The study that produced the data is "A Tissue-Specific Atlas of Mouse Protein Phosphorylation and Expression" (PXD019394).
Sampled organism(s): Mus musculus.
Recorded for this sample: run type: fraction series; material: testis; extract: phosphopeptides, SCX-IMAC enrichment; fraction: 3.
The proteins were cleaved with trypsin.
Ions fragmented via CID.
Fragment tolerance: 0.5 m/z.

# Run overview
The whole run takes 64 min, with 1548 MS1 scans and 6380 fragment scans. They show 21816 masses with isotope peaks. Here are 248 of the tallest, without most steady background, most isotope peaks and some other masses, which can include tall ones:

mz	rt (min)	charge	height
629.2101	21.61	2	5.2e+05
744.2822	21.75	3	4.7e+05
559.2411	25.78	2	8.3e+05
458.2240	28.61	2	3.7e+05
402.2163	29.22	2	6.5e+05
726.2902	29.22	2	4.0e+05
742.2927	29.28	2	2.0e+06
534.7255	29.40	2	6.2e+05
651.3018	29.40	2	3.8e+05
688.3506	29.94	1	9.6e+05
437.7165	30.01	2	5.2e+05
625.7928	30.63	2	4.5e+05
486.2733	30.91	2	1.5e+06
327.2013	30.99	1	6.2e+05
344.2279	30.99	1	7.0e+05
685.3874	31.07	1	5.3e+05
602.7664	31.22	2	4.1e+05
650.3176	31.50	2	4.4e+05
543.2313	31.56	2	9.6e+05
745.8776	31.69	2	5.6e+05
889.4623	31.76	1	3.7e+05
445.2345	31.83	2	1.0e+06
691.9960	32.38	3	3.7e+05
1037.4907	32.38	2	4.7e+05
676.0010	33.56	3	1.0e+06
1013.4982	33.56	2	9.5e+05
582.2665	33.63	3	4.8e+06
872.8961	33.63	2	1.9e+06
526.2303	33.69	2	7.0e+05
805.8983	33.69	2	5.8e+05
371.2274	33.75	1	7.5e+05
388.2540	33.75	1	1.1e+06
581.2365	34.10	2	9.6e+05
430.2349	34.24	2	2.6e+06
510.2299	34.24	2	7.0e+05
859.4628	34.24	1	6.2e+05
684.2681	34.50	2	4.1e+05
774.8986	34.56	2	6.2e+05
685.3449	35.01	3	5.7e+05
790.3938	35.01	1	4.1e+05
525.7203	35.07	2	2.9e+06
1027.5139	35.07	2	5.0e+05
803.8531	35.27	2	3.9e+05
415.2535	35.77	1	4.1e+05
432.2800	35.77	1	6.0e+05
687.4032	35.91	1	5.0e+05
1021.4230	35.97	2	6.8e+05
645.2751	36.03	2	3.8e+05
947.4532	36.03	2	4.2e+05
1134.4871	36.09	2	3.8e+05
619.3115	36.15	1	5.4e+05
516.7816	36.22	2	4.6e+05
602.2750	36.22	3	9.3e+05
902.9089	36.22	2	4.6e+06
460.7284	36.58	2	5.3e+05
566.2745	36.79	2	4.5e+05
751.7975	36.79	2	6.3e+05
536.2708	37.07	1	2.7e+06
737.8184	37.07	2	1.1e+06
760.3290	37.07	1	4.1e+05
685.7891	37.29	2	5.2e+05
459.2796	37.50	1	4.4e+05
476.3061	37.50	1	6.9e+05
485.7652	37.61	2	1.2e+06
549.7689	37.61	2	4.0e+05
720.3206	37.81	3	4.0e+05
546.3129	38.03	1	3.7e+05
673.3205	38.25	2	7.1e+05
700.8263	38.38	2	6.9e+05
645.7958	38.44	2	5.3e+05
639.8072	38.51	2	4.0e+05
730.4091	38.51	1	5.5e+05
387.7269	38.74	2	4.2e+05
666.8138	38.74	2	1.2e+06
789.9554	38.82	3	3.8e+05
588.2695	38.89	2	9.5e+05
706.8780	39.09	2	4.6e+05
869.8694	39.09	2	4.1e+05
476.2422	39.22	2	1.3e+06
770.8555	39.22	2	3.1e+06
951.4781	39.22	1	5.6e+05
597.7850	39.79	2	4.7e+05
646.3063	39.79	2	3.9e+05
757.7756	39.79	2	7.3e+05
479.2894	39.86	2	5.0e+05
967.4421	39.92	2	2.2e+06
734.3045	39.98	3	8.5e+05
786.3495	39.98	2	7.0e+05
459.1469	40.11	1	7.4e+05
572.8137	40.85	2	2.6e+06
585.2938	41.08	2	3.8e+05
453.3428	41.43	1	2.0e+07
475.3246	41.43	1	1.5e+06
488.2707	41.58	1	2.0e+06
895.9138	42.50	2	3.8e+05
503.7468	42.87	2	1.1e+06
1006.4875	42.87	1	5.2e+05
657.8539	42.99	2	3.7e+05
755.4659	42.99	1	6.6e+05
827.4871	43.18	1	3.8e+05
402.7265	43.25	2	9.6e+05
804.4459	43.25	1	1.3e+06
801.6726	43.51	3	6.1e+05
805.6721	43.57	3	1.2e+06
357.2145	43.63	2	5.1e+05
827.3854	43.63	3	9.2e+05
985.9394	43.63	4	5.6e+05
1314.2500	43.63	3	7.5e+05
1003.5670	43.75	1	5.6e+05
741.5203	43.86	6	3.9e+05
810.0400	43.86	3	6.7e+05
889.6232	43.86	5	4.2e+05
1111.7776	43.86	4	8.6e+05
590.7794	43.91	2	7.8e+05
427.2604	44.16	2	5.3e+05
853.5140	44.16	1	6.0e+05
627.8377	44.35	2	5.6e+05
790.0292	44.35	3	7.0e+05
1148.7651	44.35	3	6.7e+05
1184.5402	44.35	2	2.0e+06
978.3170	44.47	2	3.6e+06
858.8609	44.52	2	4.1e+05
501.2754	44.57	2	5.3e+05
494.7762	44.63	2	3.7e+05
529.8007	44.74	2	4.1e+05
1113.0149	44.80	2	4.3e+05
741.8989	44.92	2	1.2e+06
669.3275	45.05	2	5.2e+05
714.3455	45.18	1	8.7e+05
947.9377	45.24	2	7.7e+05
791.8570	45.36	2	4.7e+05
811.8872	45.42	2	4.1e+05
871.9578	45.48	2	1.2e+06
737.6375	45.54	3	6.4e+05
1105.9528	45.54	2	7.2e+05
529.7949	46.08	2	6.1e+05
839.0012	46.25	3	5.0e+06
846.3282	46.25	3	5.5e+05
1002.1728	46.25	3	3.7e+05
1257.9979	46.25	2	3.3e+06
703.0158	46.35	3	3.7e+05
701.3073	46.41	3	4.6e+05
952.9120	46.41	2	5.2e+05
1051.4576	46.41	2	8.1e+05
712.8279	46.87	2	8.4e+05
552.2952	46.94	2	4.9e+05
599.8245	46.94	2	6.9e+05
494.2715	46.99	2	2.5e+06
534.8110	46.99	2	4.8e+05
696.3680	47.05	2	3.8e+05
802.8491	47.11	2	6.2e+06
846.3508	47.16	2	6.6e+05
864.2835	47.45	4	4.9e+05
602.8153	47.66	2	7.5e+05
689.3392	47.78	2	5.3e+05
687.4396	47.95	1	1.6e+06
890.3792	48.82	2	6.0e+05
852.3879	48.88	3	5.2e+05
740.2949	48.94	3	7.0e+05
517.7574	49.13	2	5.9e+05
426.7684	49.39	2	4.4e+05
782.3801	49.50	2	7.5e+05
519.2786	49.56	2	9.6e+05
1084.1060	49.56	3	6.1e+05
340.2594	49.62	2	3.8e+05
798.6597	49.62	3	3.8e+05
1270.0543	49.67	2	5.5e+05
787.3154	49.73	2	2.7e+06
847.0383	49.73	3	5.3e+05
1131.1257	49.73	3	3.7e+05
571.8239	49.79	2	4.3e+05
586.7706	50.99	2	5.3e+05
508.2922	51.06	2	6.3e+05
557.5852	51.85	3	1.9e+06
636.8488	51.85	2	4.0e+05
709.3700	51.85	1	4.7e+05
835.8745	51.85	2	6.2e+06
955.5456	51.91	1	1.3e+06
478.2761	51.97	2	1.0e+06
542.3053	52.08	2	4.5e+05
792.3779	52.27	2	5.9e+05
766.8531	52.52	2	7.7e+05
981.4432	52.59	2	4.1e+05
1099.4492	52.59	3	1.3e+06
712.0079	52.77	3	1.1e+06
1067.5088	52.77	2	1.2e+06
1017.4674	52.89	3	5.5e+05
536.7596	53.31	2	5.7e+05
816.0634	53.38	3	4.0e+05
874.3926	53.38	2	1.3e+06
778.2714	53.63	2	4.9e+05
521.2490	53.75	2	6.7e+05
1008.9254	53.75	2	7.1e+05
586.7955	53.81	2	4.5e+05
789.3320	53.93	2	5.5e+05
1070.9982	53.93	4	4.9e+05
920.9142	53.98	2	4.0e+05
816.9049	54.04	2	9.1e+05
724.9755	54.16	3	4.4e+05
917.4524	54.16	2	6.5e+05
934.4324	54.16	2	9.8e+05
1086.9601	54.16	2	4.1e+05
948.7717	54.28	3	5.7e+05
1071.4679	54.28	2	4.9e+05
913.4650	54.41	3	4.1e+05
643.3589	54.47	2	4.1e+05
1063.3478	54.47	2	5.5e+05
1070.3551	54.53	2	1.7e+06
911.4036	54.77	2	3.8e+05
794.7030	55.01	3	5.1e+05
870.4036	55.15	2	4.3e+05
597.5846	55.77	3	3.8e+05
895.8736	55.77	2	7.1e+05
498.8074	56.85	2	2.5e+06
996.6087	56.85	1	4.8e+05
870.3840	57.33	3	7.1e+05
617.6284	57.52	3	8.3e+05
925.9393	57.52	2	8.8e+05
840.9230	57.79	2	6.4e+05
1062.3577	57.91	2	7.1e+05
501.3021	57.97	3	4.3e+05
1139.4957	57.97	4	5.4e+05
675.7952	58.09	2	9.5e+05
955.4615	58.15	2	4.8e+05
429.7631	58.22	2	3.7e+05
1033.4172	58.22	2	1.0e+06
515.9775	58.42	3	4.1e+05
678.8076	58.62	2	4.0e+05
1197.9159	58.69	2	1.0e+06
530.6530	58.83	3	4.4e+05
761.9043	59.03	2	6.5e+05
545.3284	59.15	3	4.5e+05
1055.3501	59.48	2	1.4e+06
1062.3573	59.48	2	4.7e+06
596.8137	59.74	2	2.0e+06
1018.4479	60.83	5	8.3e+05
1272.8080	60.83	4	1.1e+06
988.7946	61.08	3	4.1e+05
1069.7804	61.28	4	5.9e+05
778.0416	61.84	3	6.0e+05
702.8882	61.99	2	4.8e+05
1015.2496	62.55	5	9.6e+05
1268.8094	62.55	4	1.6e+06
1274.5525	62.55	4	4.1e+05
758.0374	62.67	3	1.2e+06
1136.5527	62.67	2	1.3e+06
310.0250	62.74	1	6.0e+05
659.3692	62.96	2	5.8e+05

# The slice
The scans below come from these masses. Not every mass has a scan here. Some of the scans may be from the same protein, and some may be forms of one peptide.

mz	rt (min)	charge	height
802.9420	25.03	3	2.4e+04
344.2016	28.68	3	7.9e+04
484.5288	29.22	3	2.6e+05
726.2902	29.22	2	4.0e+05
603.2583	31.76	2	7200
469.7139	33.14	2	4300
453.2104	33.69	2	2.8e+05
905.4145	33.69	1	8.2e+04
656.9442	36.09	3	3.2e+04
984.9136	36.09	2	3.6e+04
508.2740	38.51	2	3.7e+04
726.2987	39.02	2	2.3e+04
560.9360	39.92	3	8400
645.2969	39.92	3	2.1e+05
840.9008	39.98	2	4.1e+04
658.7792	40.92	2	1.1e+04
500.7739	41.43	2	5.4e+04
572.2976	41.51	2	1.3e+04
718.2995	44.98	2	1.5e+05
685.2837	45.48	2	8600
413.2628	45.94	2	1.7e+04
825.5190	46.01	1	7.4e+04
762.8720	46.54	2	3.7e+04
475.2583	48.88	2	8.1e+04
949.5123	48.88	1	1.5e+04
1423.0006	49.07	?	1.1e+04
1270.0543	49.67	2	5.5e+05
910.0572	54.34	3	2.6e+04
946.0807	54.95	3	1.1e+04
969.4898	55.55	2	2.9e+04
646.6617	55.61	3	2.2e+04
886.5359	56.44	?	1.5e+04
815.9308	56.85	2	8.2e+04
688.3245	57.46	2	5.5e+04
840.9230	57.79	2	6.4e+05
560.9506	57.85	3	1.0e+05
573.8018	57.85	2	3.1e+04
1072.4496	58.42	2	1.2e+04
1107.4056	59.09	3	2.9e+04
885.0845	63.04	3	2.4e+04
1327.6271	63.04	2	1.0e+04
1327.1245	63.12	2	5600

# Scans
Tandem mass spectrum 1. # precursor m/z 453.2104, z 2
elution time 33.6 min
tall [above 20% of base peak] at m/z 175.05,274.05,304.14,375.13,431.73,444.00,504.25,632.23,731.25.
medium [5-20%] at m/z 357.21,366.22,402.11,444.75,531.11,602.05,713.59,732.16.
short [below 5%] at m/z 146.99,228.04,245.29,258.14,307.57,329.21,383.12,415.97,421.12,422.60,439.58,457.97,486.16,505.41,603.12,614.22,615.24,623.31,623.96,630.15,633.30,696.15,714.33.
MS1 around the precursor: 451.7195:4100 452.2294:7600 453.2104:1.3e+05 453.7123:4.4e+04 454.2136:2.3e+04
Peptide: (carb)-MVQEAER - strong, 90%
From: Heat shock-related 70 kDa protein 2 (Hspa2, P17156) (or a close relative)
Fragment annotation:
a1: 146.99
y1: 175.05
b2: 274.05
y2: 304.14
y6^2+: 366.22
y3: 375.13
b3: 402.11
prec-H2O^2+: 444.00
y4-H2O: 486.16
y4: 504.25
y4 isotope: 505.41
b4: 531.11
b5: 602.05
b5 isotope: 603.12
y5-H2O: 614.22
y5: 632.23
y5 isotope: 633.30
y6: 731.25
y6 isotope: 732.16

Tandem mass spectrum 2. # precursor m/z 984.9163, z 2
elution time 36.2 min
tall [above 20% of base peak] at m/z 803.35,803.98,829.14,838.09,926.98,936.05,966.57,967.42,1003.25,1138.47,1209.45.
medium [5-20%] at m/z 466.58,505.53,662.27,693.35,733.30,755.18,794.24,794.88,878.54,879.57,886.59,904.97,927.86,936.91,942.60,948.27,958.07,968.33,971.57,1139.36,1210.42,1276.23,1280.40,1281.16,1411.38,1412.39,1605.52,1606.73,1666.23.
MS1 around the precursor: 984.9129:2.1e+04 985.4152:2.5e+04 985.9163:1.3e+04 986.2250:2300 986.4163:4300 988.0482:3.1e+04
Peptide: VPS(ph)PPMAAGDSGESTMAQR - very strong, 99%
From: EF-hand calcium-binding domain-containing protein 6 (Efcab6, Q6P1E8)
Fragment annotation:
b7-H3PO4: 662.27
y6: 693.35
b8-H3PO4: 733.30
y15^2+: 755.18
y16-H2O^2+: 794.24
y16^2+: 803.35
y17-H3PO4^2+: 838.09
prec-H3PO4^2+: 936.05
y9-H2O: 948.27
y9: 966.57
b10: 1003.25
y11: 1138.47
y11 isotope: 1139.36
y12: 1209.45
y12 isotope: 1210.42
b13: 1276.23
y13: 1280.40
y14: 1411.38
y16: 1605.52

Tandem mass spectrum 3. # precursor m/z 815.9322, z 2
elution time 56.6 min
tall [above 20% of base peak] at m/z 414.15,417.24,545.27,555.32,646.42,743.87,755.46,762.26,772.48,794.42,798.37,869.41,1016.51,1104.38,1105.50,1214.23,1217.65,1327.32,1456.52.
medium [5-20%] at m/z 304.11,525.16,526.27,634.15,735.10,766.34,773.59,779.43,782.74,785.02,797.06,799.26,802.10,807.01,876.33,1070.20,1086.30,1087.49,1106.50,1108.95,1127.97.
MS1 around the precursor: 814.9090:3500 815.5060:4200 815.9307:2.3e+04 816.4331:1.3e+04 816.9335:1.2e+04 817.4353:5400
Peptide: (carb)-TIGVSNFNPLQIER - strong, 90%
From: Aldo-keto reductase family 1 member B1 (Akr1b1, P45376)
Fragment annotation:
y2: 304.11
b4: 414.15
y3: 417.24
y4: 545.27
y13-H2O^2+: 735.10
y13^2+: 743.87
y6: 755.46
b7: 762.26
prec-H2O^2+: 807.01
y7: 869.41
b8: 876.33
y8: 1016.51
b10: 1086.30
y10: 1217.65
b13: 1456.52

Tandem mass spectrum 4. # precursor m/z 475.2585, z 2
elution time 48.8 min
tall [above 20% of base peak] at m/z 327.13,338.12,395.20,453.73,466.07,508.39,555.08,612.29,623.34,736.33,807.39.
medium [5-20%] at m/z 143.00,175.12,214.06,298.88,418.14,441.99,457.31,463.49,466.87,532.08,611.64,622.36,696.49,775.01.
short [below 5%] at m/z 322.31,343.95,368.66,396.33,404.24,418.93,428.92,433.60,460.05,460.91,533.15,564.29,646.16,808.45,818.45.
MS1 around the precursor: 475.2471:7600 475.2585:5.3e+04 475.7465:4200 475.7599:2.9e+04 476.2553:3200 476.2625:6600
Peptide: (carb)-VAIDLGYR - strong, 90%
From: Aldo-keto reductase family 1 member B1 (Akr1b1, P45376)
Fragment annotation:
b1: 143.00
y1: 175.12
b2: 214.06
b3: 327.13
y2: 338.12
y6^2+: 368.66
y3: 395.20
y3 isotope: 396.33
y7^2+: 404.24
prec-H2O^2+: 466.07
y4: 508.39
b6: 612.29
y5: 623.34
y6: 736.33
y7: 807.39
y7 isotope: 808.45

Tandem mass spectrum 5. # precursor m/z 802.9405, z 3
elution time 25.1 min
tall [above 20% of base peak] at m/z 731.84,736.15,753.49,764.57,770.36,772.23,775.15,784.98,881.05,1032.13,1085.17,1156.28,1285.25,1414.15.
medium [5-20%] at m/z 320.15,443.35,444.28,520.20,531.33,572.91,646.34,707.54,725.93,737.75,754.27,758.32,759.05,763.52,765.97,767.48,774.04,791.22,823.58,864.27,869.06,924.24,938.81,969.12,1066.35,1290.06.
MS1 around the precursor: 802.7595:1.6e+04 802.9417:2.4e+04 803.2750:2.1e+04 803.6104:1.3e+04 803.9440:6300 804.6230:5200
Peptide: RQSS(ph)S(ph)SAGDS(ph)DGEQEDSPATR - very weak, 25%; alternatively RQS(ph)S(ph)SSAGDS(ph)DGEQEDSPATR - very weak, 25%; alternatively RQS(ph)SS(ph)SAGDS(ph)DGEQEDSPATR - very weak, 20%; alternatively RQSS(ph)SS(ph)AGDS(ph)DGEQEDSPATR - very weak, 10%; alternatively something unlisted - very weak, 20%
Localization is not certain.
From: N-alpha-acetyltransferase 38, NatC auxiliary subunit (Naa38, Q9D2U5), if the peptide is right
Fragment annotation under the best match:
y4: 444.28
y5: 531.33
y6: 646.34
y7-NH3: 758.32
y15-H3PO4^2+: 759.05
prec-H3PO4^3+: 770.36
y14^2+: 772.23
y7 or b6-H2O: 775.15
b7: 864.27
b15^2+: 881.05
b16^2+: 938.81
b19^2+: 1066.35

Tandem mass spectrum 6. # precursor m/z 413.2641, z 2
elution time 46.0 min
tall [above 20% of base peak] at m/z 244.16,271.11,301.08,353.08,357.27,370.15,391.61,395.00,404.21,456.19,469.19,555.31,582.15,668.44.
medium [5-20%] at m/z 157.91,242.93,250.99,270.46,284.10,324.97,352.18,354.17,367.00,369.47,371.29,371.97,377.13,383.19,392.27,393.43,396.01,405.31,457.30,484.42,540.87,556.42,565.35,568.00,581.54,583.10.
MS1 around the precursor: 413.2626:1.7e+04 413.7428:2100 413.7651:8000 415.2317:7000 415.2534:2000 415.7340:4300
Peptide: (carb)-NLVVIPK - strong, 85%; alternatively something unlisted - very weak, 15%
From: Aldo-keto reductase family 1 member B1 (Akr1b1, P45376)
Fragment annotation:
b1: 157.91
y2: 244.16
b2: 271.11
b3-H2O: 352.18
b3-NH3: 353.08
b3-NH3 isotope: 354.17
y3: 357.27
b3: 370.15
b3 isotope: 371.29
prec-H2O^2+: 404.21
y4: 456.19
y4 isotope: 457.30
b4: 469.19
y5: 555.31
y5 isotope: 556.42
b5-NH3: 565.35
b5: 582.15
b5 isotope: 583.10
y6: 668.44

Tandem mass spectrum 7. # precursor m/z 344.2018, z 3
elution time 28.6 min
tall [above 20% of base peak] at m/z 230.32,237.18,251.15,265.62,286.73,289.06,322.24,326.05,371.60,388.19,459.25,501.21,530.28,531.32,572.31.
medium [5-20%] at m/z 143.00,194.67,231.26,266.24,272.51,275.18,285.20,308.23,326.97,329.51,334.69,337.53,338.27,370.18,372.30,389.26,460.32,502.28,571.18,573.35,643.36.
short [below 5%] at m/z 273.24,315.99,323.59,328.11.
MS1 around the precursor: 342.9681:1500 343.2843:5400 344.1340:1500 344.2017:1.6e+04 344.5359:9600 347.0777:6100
Peptide: HHLLAAVNR - very strong, 99%
From: Tetratricopeptide repeat protein 9C (Ttc9c, Q810A3)
Fragment annotation:
b3^2+ or y3^2+: 194.67
y4^2+: 230.32
b4^2+: 251.15
y5^2+: 265.62
b2: 275.18
b5^2+: 286.73
y2: 289.06
y6^2+ or b6^2+: 322.24
prec-H2O^3+: 338.27
b3-H2O or y3-H2O: 370.18
b7^2+: 371.60
y3 or b3: 388.19
y4: 459.25
y4 isotope: 460.32
b4: 501.21
b4 isotope: 502.28
y5: 530.28
y5 isotope: 531.32
b5: 572.31
b5 isotope: 573.35
y6 or b6: 643.36

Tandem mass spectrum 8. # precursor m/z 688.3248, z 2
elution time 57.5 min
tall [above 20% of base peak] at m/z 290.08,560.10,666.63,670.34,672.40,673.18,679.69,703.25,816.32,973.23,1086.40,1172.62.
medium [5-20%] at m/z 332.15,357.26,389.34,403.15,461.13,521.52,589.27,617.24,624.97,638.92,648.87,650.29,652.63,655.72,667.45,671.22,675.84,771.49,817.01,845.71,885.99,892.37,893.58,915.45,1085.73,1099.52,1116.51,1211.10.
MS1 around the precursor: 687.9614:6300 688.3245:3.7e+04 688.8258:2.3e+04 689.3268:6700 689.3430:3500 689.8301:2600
Peptide: (carb)-C(cam)QEVINWLDR - strong, 90%
From: Heat shock-related 70 kDa protein 2 (Hspa2, P17156)
Fragment annotation:
y2: 290.08
b2: 332.15
y3: 403.15
b3: 461.13
b4: 560.10
y4: 589.27
b5: 673.18
y5: 703.25
y6: 816.32
y7: 915.45
b7: 973.23
b8: 1086.40
y9: 1172.62

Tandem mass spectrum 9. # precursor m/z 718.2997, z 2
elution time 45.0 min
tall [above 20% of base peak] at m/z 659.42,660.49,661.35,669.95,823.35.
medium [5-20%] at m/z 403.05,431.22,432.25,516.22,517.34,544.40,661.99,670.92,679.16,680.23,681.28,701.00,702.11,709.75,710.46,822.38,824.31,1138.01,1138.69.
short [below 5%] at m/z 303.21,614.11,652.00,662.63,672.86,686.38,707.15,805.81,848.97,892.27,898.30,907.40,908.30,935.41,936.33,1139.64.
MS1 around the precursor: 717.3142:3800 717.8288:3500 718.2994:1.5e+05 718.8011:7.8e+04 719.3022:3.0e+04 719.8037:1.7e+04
Peptide: S(ph)MSDLYDLQQR - moderate, 70%; alternatively SMS(ph)DLYDLQQR - very weak, 30%
Localization is not certain.
From: Solute carrier family 45 member 4 (Slc45a4, Q0P5V9)
Fragment annotation under the best match:
y2: 303.21
b4-H3PO4: 403.05
y3: 431.22
b5-H3PO4: 516.22
y4: 544.40
b5: 614.11
y5: 659.42
b6-H3PO4: 679.16
y6: 822.38
b7: 892.27
b8-H3PO4: 907.40
y7: 935.41

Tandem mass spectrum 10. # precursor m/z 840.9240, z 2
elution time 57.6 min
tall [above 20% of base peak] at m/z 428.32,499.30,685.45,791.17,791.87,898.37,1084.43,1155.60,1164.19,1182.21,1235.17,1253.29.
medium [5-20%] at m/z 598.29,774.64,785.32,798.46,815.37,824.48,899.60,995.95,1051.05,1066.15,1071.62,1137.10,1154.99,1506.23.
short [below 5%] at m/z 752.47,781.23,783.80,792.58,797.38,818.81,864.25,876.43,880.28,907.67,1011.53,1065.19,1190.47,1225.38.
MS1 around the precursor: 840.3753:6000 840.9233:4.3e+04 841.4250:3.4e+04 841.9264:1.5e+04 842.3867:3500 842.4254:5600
Peptide: SLS(ph)ELC(cam)LISVAPGVR - weak, 50%; alternatively S(ph)LSELC(cam)LISVAPGVR - weak, 45%
Localization is not certain.
From: Pleckstrin homology domain containing, family G (with RhoGef domain) member 5 (Plekhg5, B1AS67)
Fragment annotation under the best match:
y4: 428.32
y5: 499.30
y6: 598.29
y7: 685.45
b6-H2O: 752.47
b7-H3PO4: 785.32
prec-H3PO4^2+: 791.87
y14^2+: 797.38
y8: 798.46
b8-H3PO4: 898.37
y10: 1071.62
b10-H3PO4: 1084.43
b11-H3PO4: 1155.60
b11: 1253.29

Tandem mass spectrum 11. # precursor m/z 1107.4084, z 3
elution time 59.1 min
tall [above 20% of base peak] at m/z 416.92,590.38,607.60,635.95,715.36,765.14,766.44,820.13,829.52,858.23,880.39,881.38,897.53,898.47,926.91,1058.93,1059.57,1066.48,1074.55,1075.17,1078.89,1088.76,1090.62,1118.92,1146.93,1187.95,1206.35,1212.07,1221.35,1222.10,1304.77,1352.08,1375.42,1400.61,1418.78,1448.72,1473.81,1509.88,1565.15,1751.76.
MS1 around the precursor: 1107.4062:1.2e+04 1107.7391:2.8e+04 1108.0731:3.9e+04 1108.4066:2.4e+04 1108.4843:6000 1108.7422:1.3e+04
Peptide: WEGGDS(ph)NSDDYDLESDMSNGWDPNEMFK - very weak, 25%; alternatively WEGGDSNSDDYDLESDMS(ph)NGWDPNEMFK - very weak, 15%; alternatively WEGGDSNS(ph)DDYDLESDMSNGWDPNEMFK - very weak, 15%; alternatively something unlisted - weak, 45%
Localization is not certain.
From: Ataxin-2-like protein (Atxn2l, Q7TQH0), if the peptide is right
Fragment annotation under the best match:
y6: 765.14
y14^2+: 829.52
y7: 880.39
y7 isotope: 881.38
y8: 1066.48
prec-H3PO4^3+: 1075.17
b20-H3PO4^2+: 1078.89
b19-H2O^2+: 1090.62
b20-H2O^2+: 1118.92
y19^2+: 1146.93
b21-H2O^2+: 1212.07
b21^2+: 1221.35
y22^2+: 1304.77
b24-H2O^2+ or b24-NH3^2+: 1375.42
b25^2+: 1448.72

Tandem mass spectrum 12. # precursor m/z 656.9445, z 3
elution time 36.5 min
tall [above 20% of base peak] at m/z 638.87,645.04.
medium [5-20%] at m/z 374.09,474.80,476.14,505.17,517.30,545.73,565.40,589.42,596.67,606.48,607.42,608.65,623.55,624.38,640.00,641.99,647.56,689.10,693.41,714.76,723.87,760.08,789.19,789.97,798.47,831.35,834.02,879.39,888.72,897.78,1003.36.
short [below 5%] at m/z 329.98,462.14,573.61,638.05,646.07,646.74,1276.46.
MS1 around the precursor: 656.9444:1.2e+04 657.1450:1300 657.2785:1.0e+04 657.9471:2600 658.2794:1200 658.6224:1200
Same neutral mass as scan 2, in a different charge state and at about the same time. Recurring here: scan 2's b10, b13 and y6.
Peptide: VPS(ph)PPMAAGDSGESTMAQR - very strong, 98%
From: EF-hand calcium-binding domain-containing protein 6 (Efcab6, Q6P1E8)
Fragment annotation:
y3: 374.09
y9-H2O^2+: 474.80
y4: 505.17
b11^2+: 545.73
b12-H2O^2+: 565.40
y5: 606.48
prec-H3PO4^3+: 624.38
b13^2+: 638.87
b6: 689.10
y6: 693.41
b15-H2O^2+: 723.87
b16-H2O^2+: 789.19
b16^2+: 798.47
b8: 831.35
b17^2+: 834.02
y8: 879.39
b18^2+: 897.78
b10: 1003.36
b13: 1276.46

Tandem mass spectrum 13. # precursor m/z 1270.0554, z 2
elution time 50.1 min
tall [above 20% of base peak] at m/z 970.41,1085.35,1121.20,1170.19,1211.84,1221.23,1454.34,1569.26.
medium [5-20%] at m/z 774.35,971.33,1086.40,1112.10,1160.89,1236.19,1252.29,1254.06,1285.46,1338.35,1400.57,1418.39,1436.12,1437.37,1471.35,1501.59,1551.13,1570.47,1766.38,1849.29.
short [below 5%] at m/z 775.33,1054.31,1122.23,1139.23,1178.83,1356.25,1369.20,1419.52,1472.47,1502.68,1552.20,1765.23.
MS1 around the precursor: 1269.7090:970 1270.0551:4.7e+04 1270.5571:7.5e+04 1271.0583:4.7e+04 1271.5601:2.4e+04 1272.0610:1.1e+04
Peptide: SLPEES(ph)GEETDTVDPVTLYSYK - moderate, 80%; alternatively S(ph)LPEESGEETDTVDPVTLYSYK - very weak, 5%; alternatively something unlisted - very weak, 15%
Localization is not certain.
From: Inter-alpha-trypsin inhibitor heavy chain H2 (Itih2, Q61703)
Fragment annotation under the best match:
y6: 774.35
y6 isotope: 775.33
y8: 970.41
y8 isotope: 971.33
y9: 1085.35
y9 isotope: 1086.40
b10-H2O or y19^2+: 1121.20
b10: 1139.23
y20-H2O^2+: 1160.89
y20^2+: 1170.19
prec-H3PO4^2+: 1221.23
b11-H2O: 1236.19
b11: 1254.06
y11: 1285.46
b13-H3PO4: 1356.25
y12: 1400.57
b13: 1454.34
b14-H3PO4: 1471.35
b14-H3PO4 isotope: 1472.47
y13: 1501.59
y13 isotope: 1502.68
b14: 1569.26

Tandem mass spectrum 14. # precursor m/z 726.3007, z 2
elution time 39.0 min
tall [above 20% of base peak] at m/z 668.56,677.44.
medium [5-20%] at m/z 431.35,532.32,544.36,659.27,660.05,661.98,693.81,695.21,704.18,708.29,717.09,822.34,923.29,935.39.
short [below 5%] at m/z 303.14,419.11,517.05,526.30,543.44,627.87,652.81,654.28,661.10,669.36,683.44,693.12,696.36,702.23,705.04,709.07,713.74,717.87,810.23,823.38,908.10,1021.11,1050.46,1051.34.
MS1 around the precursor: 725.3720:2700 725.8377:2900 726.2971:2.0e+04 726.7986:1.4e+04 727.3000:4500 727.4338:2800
Peptide: S(ph)M(ox)SDLYDLQQR - moderate, 80%; alternatively SM(ox)S(ph)DLYDLQQR - very weak, 20%
Localization is not certain.
From: Solute carrier family 45 member 4 (Slc45a4, Q0P5V9)
Fragment annotation under the best match:
y2: 303.14
b4-H3PO4: 419.11
b4: 517.05
y4-H2O: 526.30
y4: 544.36
y5: 659.27
prec-H3PO4^2+: 677.44
b6-H3PO4: 695.21
b6-H3PO4 isotope: 696.36
prec-H2O^2+: 717.09
b7-H3PO4: 810.23
y6: 822.34
y6 isotope: 823.38
b7: 908.10
b8-H3PO4: 923.29
y7: 935.39
y8: 1050.46
b9-H3PO4: 1051.34

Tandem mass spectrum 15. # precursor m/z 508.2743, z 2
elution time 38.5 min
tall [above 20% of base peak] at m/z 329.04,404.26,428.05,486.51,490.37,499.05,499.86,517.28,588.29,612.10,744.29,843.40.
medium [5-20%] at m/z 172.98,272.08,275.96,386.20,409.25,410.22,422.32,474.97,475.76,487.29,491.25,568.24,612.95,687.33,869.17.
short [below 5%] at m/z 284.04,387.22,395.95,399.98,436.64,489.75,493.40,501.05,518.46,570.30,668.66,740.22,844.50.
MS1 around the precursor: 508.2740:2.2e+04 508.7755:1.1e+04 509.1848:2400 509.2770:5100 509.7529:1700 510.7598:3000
Peptide: (carb)-EVGVALQEK - strong, 90%
From: Aldo-keto reductase family 1 member B1 (Akr1b1, P45376)
Fragment annotation:
b1: 172.98
b2: 272.08
y2: 275.96
b3: 329.04
y3-H2O: 386.20
y3: 404.26
y8^2+: 422.32
b4: 428.05
y4: 517.28
y4 isotope: 518.46
y5-H2O: 570.30
y5: 588.29
b6: 612.10
b6 isotope: 612.95
y6: 687.33
b7: 740.22
y7: 744.29
y8: 843.40
y8 isotope: 844.50
b8: 869.17

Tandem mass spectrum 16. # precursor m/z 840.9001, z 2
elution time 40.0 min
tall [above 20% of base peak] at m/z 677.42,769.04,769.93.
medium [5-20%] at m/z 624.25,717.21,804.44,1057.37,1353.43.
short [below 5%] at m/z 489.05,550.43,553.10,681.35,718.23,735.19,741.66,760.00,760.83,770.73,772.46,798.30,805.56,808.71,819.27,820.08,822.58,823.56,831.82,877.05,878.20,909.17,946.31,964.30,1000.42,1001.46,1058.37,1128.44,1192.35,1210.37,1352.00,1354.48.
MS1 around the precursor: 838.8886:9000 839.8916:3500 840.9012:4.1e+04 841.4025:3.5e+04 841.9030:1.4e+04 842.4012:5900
Peptide: (carb)-VGQPGAAGPVSPMC(cam)PGR - strong, 85%; alternatively something unlisted - very weak, 15%
From: Alpha-2-HS-glycoprotein (Ahsg, P29699)
Fragment annotation:
b7: 624.25
y14^2+: 677.42
b8: 681.35
y6: 717.21
y6 isotope: 718.23
y16^2+: 769.93
y7: 804.44
y7 isotope: 805.56
b11-H2O: 946.31
b11: 964.30
y9: 1000.42
y9 isotope: 1001.46
y10: 1057.37
y10 isotope: 1058.37
y11: 1128.44
y14: 1353.43
y14 isotope: 1354.48

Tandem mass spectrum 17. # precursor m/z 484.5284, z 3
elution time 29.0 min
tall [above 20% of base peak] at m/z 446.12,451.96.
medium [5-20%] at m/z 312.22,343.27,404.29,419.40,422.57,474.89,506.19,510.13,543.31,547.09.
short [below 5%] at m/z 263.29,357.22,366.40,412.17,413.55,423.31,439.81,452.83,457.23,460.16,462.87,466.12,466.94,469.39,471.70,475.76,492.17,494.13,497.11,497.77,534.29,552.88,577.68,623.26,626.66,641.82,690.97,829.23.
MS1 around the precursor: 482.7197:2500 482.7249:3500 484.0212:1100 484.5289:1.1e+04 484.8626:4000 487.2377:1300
Peptide: AKS(ph)PT(ph)PSLS(ph)PAR - strong, 95%
From: Serine/arginine repetitive matrix protein 1 (Srrm1, Q52KI8)
Fragment annotation:
y5-H3PO4^2+: 263.29
y5^2+: 312.22
y3: 343.27
y7^2+: 404.29
y4-H3PO4: 412.17
b8-H3PO4^2+: 422.57
b4-H2O: 446.12
prec-H3PO4^3+: 451.96
b8^2+: 471.70
b9-H3PO4^2+: 506.19
y4: 510.13
y9^2+: 543.31
y10-H3PO4^2+: 577.68
y5: 623.26
y10^2+: 626.66
y11-H3PO4^2+: 641.82
b7: 829.23

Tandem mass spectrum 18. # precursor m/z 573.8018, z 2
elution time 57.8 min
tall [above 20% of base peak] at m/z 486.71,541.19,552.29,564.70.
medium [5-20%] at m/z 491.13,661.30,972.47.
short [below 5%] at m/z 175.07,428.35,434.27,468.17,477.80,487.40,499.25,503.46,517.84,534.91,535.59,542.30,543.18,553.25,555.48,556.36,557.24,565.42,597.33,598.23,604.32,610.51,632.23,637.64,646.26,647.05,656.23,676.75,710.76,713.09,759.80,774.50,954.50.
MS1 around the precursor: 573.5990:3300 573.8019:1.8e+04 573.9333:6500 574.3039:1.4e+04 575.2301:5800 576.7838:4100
Peptide: (carb)-MPTLGLGTWK - strong, 90%
From: Aldo-keto reductase family 1 member B1 (Akr1b1, P45376)
Fragment annotation:
y3: 434.27
b4-H2O: 468.17
y9-H2O^2+: 477.80
y9^2+: 486.71
y4: 491.13
b5: 543.18
prec-H2O^2+: 564.70
b6: 656.23
y6: 661.30
y9-H2O: 954.50
y9: 972.47

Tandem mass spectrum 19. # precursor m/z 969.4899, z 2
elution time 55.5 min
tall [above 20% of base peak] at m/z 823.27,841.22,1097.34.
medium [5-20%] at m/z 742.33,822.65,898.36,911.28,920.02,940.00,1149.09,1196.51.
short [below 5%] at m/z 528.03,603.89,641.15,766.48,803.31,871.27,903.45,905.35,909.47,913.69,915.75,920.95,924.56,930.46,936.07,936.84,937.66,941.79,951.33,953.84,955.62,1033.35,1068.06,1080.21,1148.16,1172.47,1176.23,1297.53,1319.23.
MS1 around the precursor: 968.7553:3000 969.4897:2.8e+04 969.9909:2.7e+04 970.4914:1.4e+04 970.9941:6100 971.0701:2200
Peptide: (carb)-VQSAVITVPAYFNDSQR - weak, 40%; alternatively something unlisted - weak, 60%
From: Heat shock-related 70 kDa protein 2 (Hspa2, P17156), if the peptide is right
Fragment annotation:
b5: 528.03
b7: 742.33
b8-H2O: 823.27
b8: 841.22
y16^2+: 898.36
y7-H2O: 911.28
y9: 1097.34
b11: 1172.47
y10: 1196.51
y11: 1297.53

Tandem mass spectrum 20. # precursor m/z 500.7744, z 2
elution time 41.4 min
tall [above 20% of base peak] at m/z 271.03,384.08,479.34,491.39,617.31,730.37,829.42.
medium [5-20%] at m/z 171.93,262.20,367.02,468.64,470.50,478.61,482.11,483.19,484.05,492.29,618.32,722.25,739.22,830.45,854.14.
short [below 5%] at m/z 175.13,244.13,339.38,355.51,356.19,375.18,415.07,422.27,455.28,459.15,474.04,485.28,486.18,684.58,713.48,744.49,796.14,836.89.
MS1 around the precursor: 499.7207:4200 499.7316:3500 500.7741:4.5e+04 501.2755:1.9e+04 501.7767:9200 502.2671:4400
Peptide: (carb)-QVLNQIDK - strong, 90%
From: Alpha-2-HS-glycoprotein (Ahsg, P29699)
Fragment annotation:
b1: 171.93
y2-H2O: 244.13
y2: 262.20
b2: 271.03
a3: 356.19
b3-NH3: 367.02
y3: 375.18
b3: 384.08
y7^2+: 415.07
y5: 617.31
y5 isotope: 618.32
b6-NH3: 722.25
y6: 730.37
b6: 739.22
y7: 829.42
y7 isotope: 830.45
b7: 854.14

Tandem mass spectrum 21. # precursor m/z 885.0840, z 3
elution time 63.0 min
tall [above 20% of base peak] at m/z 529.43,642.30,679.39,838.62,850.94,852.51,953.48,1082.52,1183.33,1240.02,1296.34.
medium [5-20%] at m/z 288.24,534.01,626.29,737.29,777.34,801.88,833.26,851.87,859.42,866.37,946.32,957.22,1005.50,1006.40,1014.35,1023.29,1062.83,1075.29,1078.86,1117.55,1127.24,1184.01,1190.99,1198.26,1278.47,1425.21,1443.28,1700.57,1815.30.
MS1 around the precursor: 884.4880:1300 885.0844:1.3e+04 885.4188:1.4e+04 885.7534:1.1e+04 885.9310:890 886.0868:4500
Peptide: LLQAAEDS(ph)DGSEFQEDPVLQLLR - strong, 95%; alternatively LLQAAEDSDGS(ph)EFQEDPVLQLLR - very weak, 5%
Localization is not certain.
From: Proline and serine-rich protein 3 (Proser3, Q7TSA6)
Fragment annotation under the best match:
y2: 288.24
y4: 529.43
b6: 626.29
y5: 642.30
y11^2+: 679.39
b14-H3PO4^2+: 737.29
b14-H2O^2+: 777.34
b15-H3PO4^2+: 801.88
y7: 838.62
b15^2+: 850.94
prec-H3PO4^3+: 852.51
b16-H3PO4^2+: 859.42
y8: 953.48
b18^2+: 1006.40
b9: 1023.29
b19^2+: 1062.83
y18^2+: 1078.86
y9: 1082.52
b20^2+: 1127.24
b21^2+: 1183.33
b22-H3PO4^2+: 1190.99
b22^2+: 1240.02
b12-H2O: 1278.47
b12: 1296.34
b13: 1443.28
b15: 1700.57

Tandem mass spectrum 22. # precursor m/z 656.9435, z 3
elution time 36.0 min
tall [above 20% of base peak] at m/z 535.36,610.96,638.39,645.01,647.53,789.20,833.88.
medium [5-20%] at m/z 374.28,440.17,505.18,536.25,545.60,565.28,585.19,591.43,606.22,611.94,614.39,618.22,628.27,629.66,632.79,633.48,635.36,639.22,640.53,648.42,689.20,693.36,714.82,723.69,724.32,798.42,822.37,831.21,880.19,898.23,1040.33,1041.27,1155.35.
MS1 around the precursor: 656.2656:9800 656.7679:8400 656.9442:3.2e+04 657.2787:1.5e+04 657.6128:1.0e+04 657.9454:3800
The same precursor as scan 12. Shared peaks include scan 12's b11^2+, b16^2+, b17^2+, b18^2+, y3, y4, y5 and y6.
Peptide: VPS(ph)PPMAAGDSGESTMAQR - strong, 90%
From: EF-hand calcium-binding domain-containing protein 6 (Efcab6, Q6P1E8)
Fragment annotation:
y3: 374.28
y8^2+: 440.17
y4: 505.18
b11^2+: 545.60
b12-H2O^2+: 565.28
y5: 606.22
b13-H2O^2+: 629.66
b14-H3PO4^2+: 633.48
y13^2+: 640.53
b6: 689.20
y6: 693.36
b15-H2O^2+: 723.69
b16-H2O^2+: 789.20
b16^2+: 798.42
y7: 822.37
b8: 831.21
b17^2+: 833.88
b18^2+: 898.23

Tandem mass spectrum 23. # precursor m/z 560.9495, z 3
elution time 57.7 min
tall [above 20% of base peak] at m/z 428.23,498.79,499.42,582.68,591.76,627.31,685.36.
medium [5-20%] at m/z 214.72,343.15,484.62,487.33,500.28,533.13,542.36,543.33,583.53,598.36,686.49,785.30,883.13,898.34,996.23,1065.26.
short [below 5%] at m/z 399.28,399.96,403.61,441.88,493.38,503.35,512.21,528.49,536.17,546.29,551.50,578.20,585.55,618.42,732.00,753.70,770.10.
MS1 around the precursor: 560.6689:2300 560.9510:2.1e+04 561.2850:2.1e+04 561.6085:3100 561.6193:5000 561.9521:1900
Peptide: S(ph)LSELC(cam)LISVAPGVR - moderate, 70%; alternatively SLS(ph)ELC(cam)LISVAPGVR - very weak, 30%
Localization is not certain.
From: Pleckstrin homology domain containing, family G (with RhoGef domain) member 5 (Plekhg5, B1AS67)
Fragment annotation under the best match:
y4^2+: 214.72
y7^2+: 343.15
b4-H3PO4: 399.28
y8^2+: 399.96
y4: 428.23
b9-H3PO4^2+: 493.38
b8^2+: 498.79
y5: 499.42
y5 isotope: 500.28
b5-H3PO4: 512.21
b9-H2O^2+: 533.13
y10^2+: 536.17
b9^2+: 542.36
b11-H3PO4^2+: 578.20
b10-H2O^2+: 582.68
b10^2+: 591.76
y6: 598.36
b11-H2O^2+: 618.42
b11^2+: 627.31
y7: 685.36
y7 isotope: 686.49
b6: 770.10
b7-H3PO4: 785.30
b7: 883.13
b8-H3PO4: 898.34
b8: 996.23

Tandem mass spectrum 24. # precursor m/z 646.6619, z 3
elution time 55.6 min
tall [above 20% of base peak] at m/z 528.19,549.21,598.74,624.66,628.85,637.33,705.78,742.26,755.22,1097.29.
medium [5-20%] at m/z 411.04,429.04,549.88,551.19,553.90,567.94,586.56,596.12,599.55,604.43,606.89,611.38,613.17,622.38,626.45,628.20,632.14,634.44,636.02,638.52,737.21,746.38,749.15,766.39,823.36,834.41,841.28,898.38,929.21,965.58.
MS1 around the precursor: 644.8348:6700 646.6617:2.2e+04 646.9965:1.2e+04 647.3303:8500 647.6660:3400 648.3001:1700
Peptide: (carb)-VQSAVITVPAYFNDSQR - moderate, 80%; alternatively something unlisted - very weak, 20%
From: Heat shock-related 70 kDa protein 2 (Hspa2, P17156), if the peptide is right
Fragment annotation:
b4-H2O: 411.04
b4: 429.04
b5: 528.19
y9^2+: 549.21
b11^2+: 586.56
y10^2+: 598.74
y12^2+: 705.78
b7: 742.26
y6-NH3: 749.15
y13^2+: 755.22
b8-H2O: 823.36
y15^2+: 834.41
b8: 841.28
y16^2+: 898.38
y7: 929.21
y9: 1097.29

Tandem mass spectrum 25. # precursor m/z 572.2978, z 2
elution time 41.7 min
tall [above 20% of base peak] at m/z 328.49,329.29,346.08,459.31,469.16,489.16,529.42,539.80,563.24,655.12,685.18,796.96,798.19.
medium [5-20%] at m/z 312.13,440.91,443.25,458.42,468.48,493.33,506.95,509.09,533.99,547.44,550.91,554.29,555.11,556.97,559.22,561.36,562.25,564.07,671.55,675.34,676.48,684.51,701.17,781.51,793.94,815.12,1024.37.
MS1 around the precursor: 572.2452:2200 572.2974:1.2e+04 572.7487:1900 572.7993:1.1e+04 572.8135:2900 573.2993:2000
Peptide: LTDINQLPET - very strong, 99%
From: Rab GTPase-binding effector protein 1 (Rabep1, O35551)
Fragment annotation:
b3-H2O: 312.13
y3: 346.08
b4: 443.25
y4: 459.31
b5: 556.97
prec-H2O^2+: 563.24
b6: 685.18
y6: 701.17
b7-NH3: 781.51
b7: 798.19
b9: 1024.37

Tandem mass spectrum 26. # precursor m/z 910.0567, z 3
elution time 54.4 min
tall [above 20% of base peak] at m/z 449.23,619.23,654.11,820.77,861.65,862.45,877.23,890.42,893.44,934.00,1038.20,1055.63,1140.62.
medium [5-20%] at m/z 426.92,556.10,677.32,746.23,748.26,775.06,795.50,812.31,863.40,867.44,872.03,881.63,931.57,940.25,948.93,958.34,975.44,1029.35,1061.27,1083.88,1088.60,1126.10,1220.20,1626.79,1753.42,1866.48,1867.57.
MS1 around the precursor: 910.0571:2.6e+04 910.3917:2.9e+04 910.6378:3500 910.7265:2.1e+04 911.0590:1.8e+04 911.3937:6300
Peptide: (pyro)-QDS(ph)MEPVVRDPC(cam)YLINEGIC(cam)NR - very strong, 99%
From: Isoform 3 of TSC22 domain family protein 3 (Tsc22d3, Q9Z2S7-3) (or a close relative)
Fragment annotation:
b4-H3PO4: 426.92
y3: 449.23
b5-H3PO4: 556.10
y5: 619.23
b5: 654.11
y12-H2O^2+ or y12-NH3^2+: 746.23
y6: 748.26
b13^2+: 820.77
y14-H2O^2+: 881.63
y14^2+: 890.42
b15^2+: 934.00
y15^2+: 940.25
y8-NH3: 958.34
y8: 975.44
y17-H2O^2+ or y17-NH3^2+: 1029.35
y17^2+: 1038.20
b17^2+: 1055.63
b18^2+: 1083.88
y9: 1088.60
b19^2+: 1140.62
b10 or b20^2+: 1220.20
b14: 1753.42

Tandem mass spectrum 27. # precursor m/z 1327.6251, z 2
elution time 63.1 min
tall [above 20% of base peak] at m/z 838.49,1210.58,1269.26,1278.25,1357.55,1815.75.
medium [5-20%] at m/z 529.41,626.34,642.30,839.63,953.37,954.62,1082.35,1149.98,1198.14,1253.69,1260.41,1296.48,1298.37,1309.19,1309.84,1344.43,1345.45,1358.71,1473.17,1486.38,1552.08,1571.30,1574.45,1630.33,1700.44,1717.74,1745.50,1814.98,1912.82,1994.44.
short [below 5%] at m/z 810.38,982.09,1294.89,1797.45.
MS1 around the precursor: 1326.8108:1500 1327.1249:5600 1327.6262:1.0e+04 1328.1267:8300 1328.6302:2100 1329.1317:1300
Peptide: LLQAAEDS(ph)DGSEFQEDPVLQLLR picked at isotope +1 - strong, 85%; alternatively LLQAAEDSDGS(ph)EFQEDPVLQLLR picked at isotope +1 - very weak, 15%
Localization is not certain.
From: Proline and serine-rich protein 3 (Proser3, Q7TSA6)
Fragment annotation under the best match:
y4: 529.41
b6: 626.34
y5: 642.30
b8-H3PO4: 810.38
y7: 838.49
y7 isotope: 839.63
y8: 953.37
b10-H3PO4: 982.09
y9: 1082.35
y20^2+: 1149.98
y10: 1210.58
prec-H3PO4^2+: 1278.25
b12: 1296.48
b13-H3PO4: 1345.45
y11: 1357.55
y11 isotope: 1358.71
b14: 1571.30
b15: 1700.44
b16-H3PO4: 1717.74
b16-H2O: 1797.45
y16-H3PO4: 1814.98
y16: 1912.82

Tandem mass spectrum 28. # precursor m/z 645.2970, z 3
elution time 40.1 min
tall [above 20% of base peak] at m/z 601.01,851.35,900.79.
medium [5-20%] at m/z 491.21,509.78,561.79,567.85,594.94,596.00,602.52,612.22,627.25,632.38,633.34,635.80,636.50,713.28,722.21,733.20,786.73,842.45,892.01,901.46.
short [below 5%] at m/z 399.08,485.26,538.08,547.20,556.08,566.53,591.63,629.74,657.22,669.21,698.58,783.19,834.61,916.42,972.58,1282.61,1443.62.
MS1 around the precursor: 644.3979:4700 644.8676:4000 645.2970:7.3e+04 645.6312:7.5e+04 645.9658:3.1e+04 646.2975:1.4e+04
Peptide: LYQGGPGGGGSSGGPTIEEVD - weak, 60%; alternatively something unlisted - weak, 40%
From: Heat shock-related 70 kDa protein 2 (Hspa2, P17156), if the peptide is right
Fragment annotation:
y4: 491.21
b12^2+: 509.78
b8-NH3 or b17-H2O^2+: 713.28
b17^2+: 722.21
b19-H2O^2+ or y8-NH3: 842.45
b19^2+: 851.35
b20-H2O^2+: 892.01
b20^2+: 900.79
y9: 916.42
b17: 1443.62

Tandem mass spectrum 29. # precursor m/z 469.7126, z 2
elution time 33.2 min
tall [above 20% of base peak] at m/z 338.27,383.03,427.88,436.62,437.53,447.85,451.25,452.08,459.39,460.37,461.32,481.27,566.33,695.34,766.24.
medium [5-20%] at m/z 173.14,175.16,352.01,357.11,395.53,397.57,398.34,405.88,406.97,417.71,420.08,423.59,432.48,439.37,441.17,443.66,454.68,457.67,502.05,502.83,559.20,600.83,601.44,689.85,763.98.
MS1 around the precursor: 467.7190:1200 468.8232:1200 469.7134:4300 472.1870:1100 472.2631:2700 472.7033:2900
Peptide: (carb)-EAEEVYR - strong, 90%
From: Putative RNA-binding protein Luc7-like 2 (Luc7l2, Q7TNC4)
Fragment annotation:
b1: 173.14
y1: 175.16
y2: 338.27
prec-H2O^2+: 460.37
b4: 502.05
y4: 566.33
b5: 601.44
y5: 695.34
y6: 766.24

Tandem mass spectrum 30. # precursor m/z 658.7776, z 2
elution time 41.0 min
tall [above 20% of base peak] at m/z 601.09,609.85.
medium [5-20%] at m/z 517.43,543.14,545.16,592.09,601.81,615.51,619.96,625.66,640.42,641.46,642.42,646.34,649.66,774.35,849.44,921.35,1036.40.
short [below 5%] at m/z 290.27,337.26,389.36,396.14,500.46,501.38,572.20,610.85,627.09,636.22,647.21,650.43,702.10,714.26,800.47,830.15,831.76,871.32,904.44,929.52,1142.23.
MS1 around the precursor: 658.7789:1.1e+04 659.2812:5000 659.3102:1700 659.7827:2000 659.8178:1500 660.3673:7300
Peptide: S(ph)LDFQEQVDR - very strong, 99%
From: G2/mitotic-specific cyclin-B3 (Ccnb3, Q810T2)
Fragment annotation:
b3: 396.14
b4: 543.14
prec-H3PO4^2+: 609.85
y5: 646.34
y5 isotope: 647.21
y6: 774.35
y7-NH3: 904.44
y7: 921.35
b8-H3PO4: 929.52
y8: 1036.40

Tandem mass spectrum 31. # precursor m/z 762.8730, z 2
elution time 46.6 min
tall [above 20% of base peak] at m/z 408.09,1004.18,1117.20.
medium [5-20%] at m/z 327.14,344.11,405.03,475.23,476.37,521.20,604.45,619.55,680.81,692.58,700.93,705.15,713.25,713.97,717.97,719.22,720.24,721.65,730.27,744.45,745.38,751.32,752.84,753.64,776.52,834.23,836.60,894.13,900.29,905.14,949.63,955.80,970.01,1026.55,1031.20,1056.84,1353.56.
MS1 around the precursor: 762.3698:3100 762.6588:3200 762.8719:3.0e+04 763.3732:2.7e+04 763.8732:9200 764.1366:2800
Peptide: unassigned

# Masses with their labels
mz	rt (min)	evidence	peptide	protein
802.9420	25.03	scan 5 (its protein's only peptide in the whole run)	RQSS(ph)S(ph)SAGDS(ph)DGEQEDSPATR (only a guess)	Naa38, if the peptide is right (rests on one peptide)
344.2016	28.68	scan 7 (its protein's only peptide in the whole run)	HHLLAAVNR	Ttc9c (rests on one peptide)
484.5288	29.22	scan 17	AKS(ph)PT(ph)PSLS(ph)PAR	Srrm1
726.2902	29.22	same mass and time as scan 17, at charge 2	AKS(ph)PT(ph)PSLS(ph)PAR	Srrm1
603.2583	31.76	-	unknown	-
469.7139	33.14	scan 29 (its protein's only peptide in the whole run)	(carb)-EAEEVYR	Luc7l2 (rests on one peptide)
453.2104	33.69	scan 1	(carb)-MVQEAER	Hspa2 (or a close relative)
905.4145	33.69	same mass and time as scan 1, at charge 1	(carb)-MVQEAER	Hspa2 (or a close relative)
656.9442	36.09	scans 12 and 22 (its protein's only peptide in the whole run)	VPS(ph)PPMAAGDSGESTMAQR	Efcab6 (rests on one peptide)
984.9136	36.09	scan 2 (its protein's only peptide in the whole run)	VPS(ph)PPMAAGDSGESTMAQR	Efcab6 (rests on one peptide)
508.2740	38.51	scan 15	(carb)-EVGVALQEK	Akr1b1
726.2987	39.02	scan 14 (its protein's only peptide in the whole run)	S(ph)M(ox)SDLYDLQQR (site uncertain)	Slc45a4 (rests on one peptide)
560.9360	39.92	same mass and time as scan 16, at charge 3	(carb)-VGQPGAAGPVSPMC(cam)PGR	Ahsg
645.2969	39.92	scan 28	LYQGGPGGGGSSGGPTIEEVD (uncertain)	Hspa2, if the peptide is right
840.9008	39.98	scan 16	(carb)-VGQPGAAGPVSPMC(cam)PGR	Ahsg
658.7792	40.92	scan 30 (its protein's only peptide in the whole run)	S(ph)LDFQEQVDR	Ccnb3 (rests on one peptide)
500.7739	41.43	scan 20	(carb)-QVLNQIDK	Ahsg
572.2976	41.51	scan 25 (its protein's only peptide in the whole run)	LTDINQLPET	Rabep1 (rests on one peptide)
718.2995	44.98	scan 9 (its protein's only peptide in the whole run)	S(ph)MSDLYDLQQR (site uncertain)	Slc45a4 (rests on one peptide)
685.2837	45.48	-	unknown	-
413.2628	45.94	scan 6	(carb)-NLVVIPK	Akr1b1
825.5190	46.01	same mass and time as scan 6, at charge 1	(carb)-NLVVIPK	Akr1b1
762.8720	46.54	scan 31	unknown	-
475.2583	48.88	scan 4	(carb)-VAIDLGYR	Akr1b1
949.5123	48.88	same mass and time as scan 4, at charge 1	(carb)-VAIDLGYR	Akr1b1
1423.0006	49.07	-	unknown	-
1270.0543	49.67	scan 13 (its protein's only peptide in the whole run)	SLPEES(ph)GEETDTVDPVTLYSYK (site uncertain)	Itih2 (rests on one peptide)
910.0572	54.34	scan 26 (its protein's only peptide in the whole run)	(pyro)-QDS(ph)MEPVVRDPC(cam)YLINEGIC(cam)NR	Tsc22d3 (or a close relative) (rests on one peptide)
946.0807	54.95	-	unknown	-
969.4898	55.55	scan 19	(carb)-VQSAVITVPAYFNDSQR (only a guess)	Hspa2, if the peptide is right
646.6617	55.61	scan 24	(carb)-VQSAVITVPAYFNDSQR (uncertain)	Hspa2, if the peptide is right
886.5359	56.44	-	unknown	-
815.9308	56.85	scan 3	(carb)-TIGVSNFNPLQIER	Akr1b1
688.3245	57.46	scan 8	(carb)-C(cam)QEVINWLDR	Hspa2
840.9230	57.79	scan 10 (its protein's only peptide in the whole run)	SLS(ph)ELC(cam)LISVAPGVR (site uncertain)	Plekhg5 (rests on one peptide)
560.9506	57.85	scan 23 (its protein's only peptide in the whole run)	S(ph)LSELC(cam)LISVAPGVR (site uncertain)	Plekhg5 (rests on one peptide)
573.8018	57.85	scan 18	(carb)-MPTLGLGTWK	Akr1b1
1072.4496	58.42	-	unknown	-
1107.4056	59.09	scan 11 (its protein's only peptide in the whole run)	WEGGDS(ph)NSDDYDLESDMSNGWDPNEMFK (only a guess)	Atxn2l, if the peptide is right (rests on one peptide)
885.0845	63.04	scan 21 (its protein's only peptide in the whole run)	LLQAAEDS(ph)DGSEFQEDPVLQLLR (site uncertain)	Proser3 (rests on one peptide)
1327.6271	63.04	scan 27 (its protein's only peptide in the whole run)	LLQAAEDS(ph)DGSEFQEDPVLQLLR picked at isotope +1 (site uncertain)	Proser3 (rests on one peptide)
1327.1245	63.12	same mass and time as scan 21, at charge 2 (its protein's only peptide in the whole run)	LLQAAEDS(ph)DGSEFQEDPVLQLLR (site uncertain)	Proser3 (rests on one peptide)

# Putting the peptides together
- Scans 1 and 8: 2 peptides of Heat shock-related 70 kDa protein 2 (Hspa2, P17156). These scans cover residues 521-527 and 577-586 of its 633 residues. 1 of the peptides could also come from a close relative. Scans 19, 24 and 28 may belong here too.
- Scans 3, 4, 6, 15 and 18: 5 peptides of Aldo-keto reductase family 1 member B1 (Akr1b1, P45376). These scans cover residues 13-22, 34-41, 54-62, 156-169 and 257-263 of its 316 residues.
- Scans 16 and 20: 2 peptides of Alpha-2-HS-glycoprotein (Ahsg, P29699). These scans cover residues 58-65 and 323-339 of its 345 residues.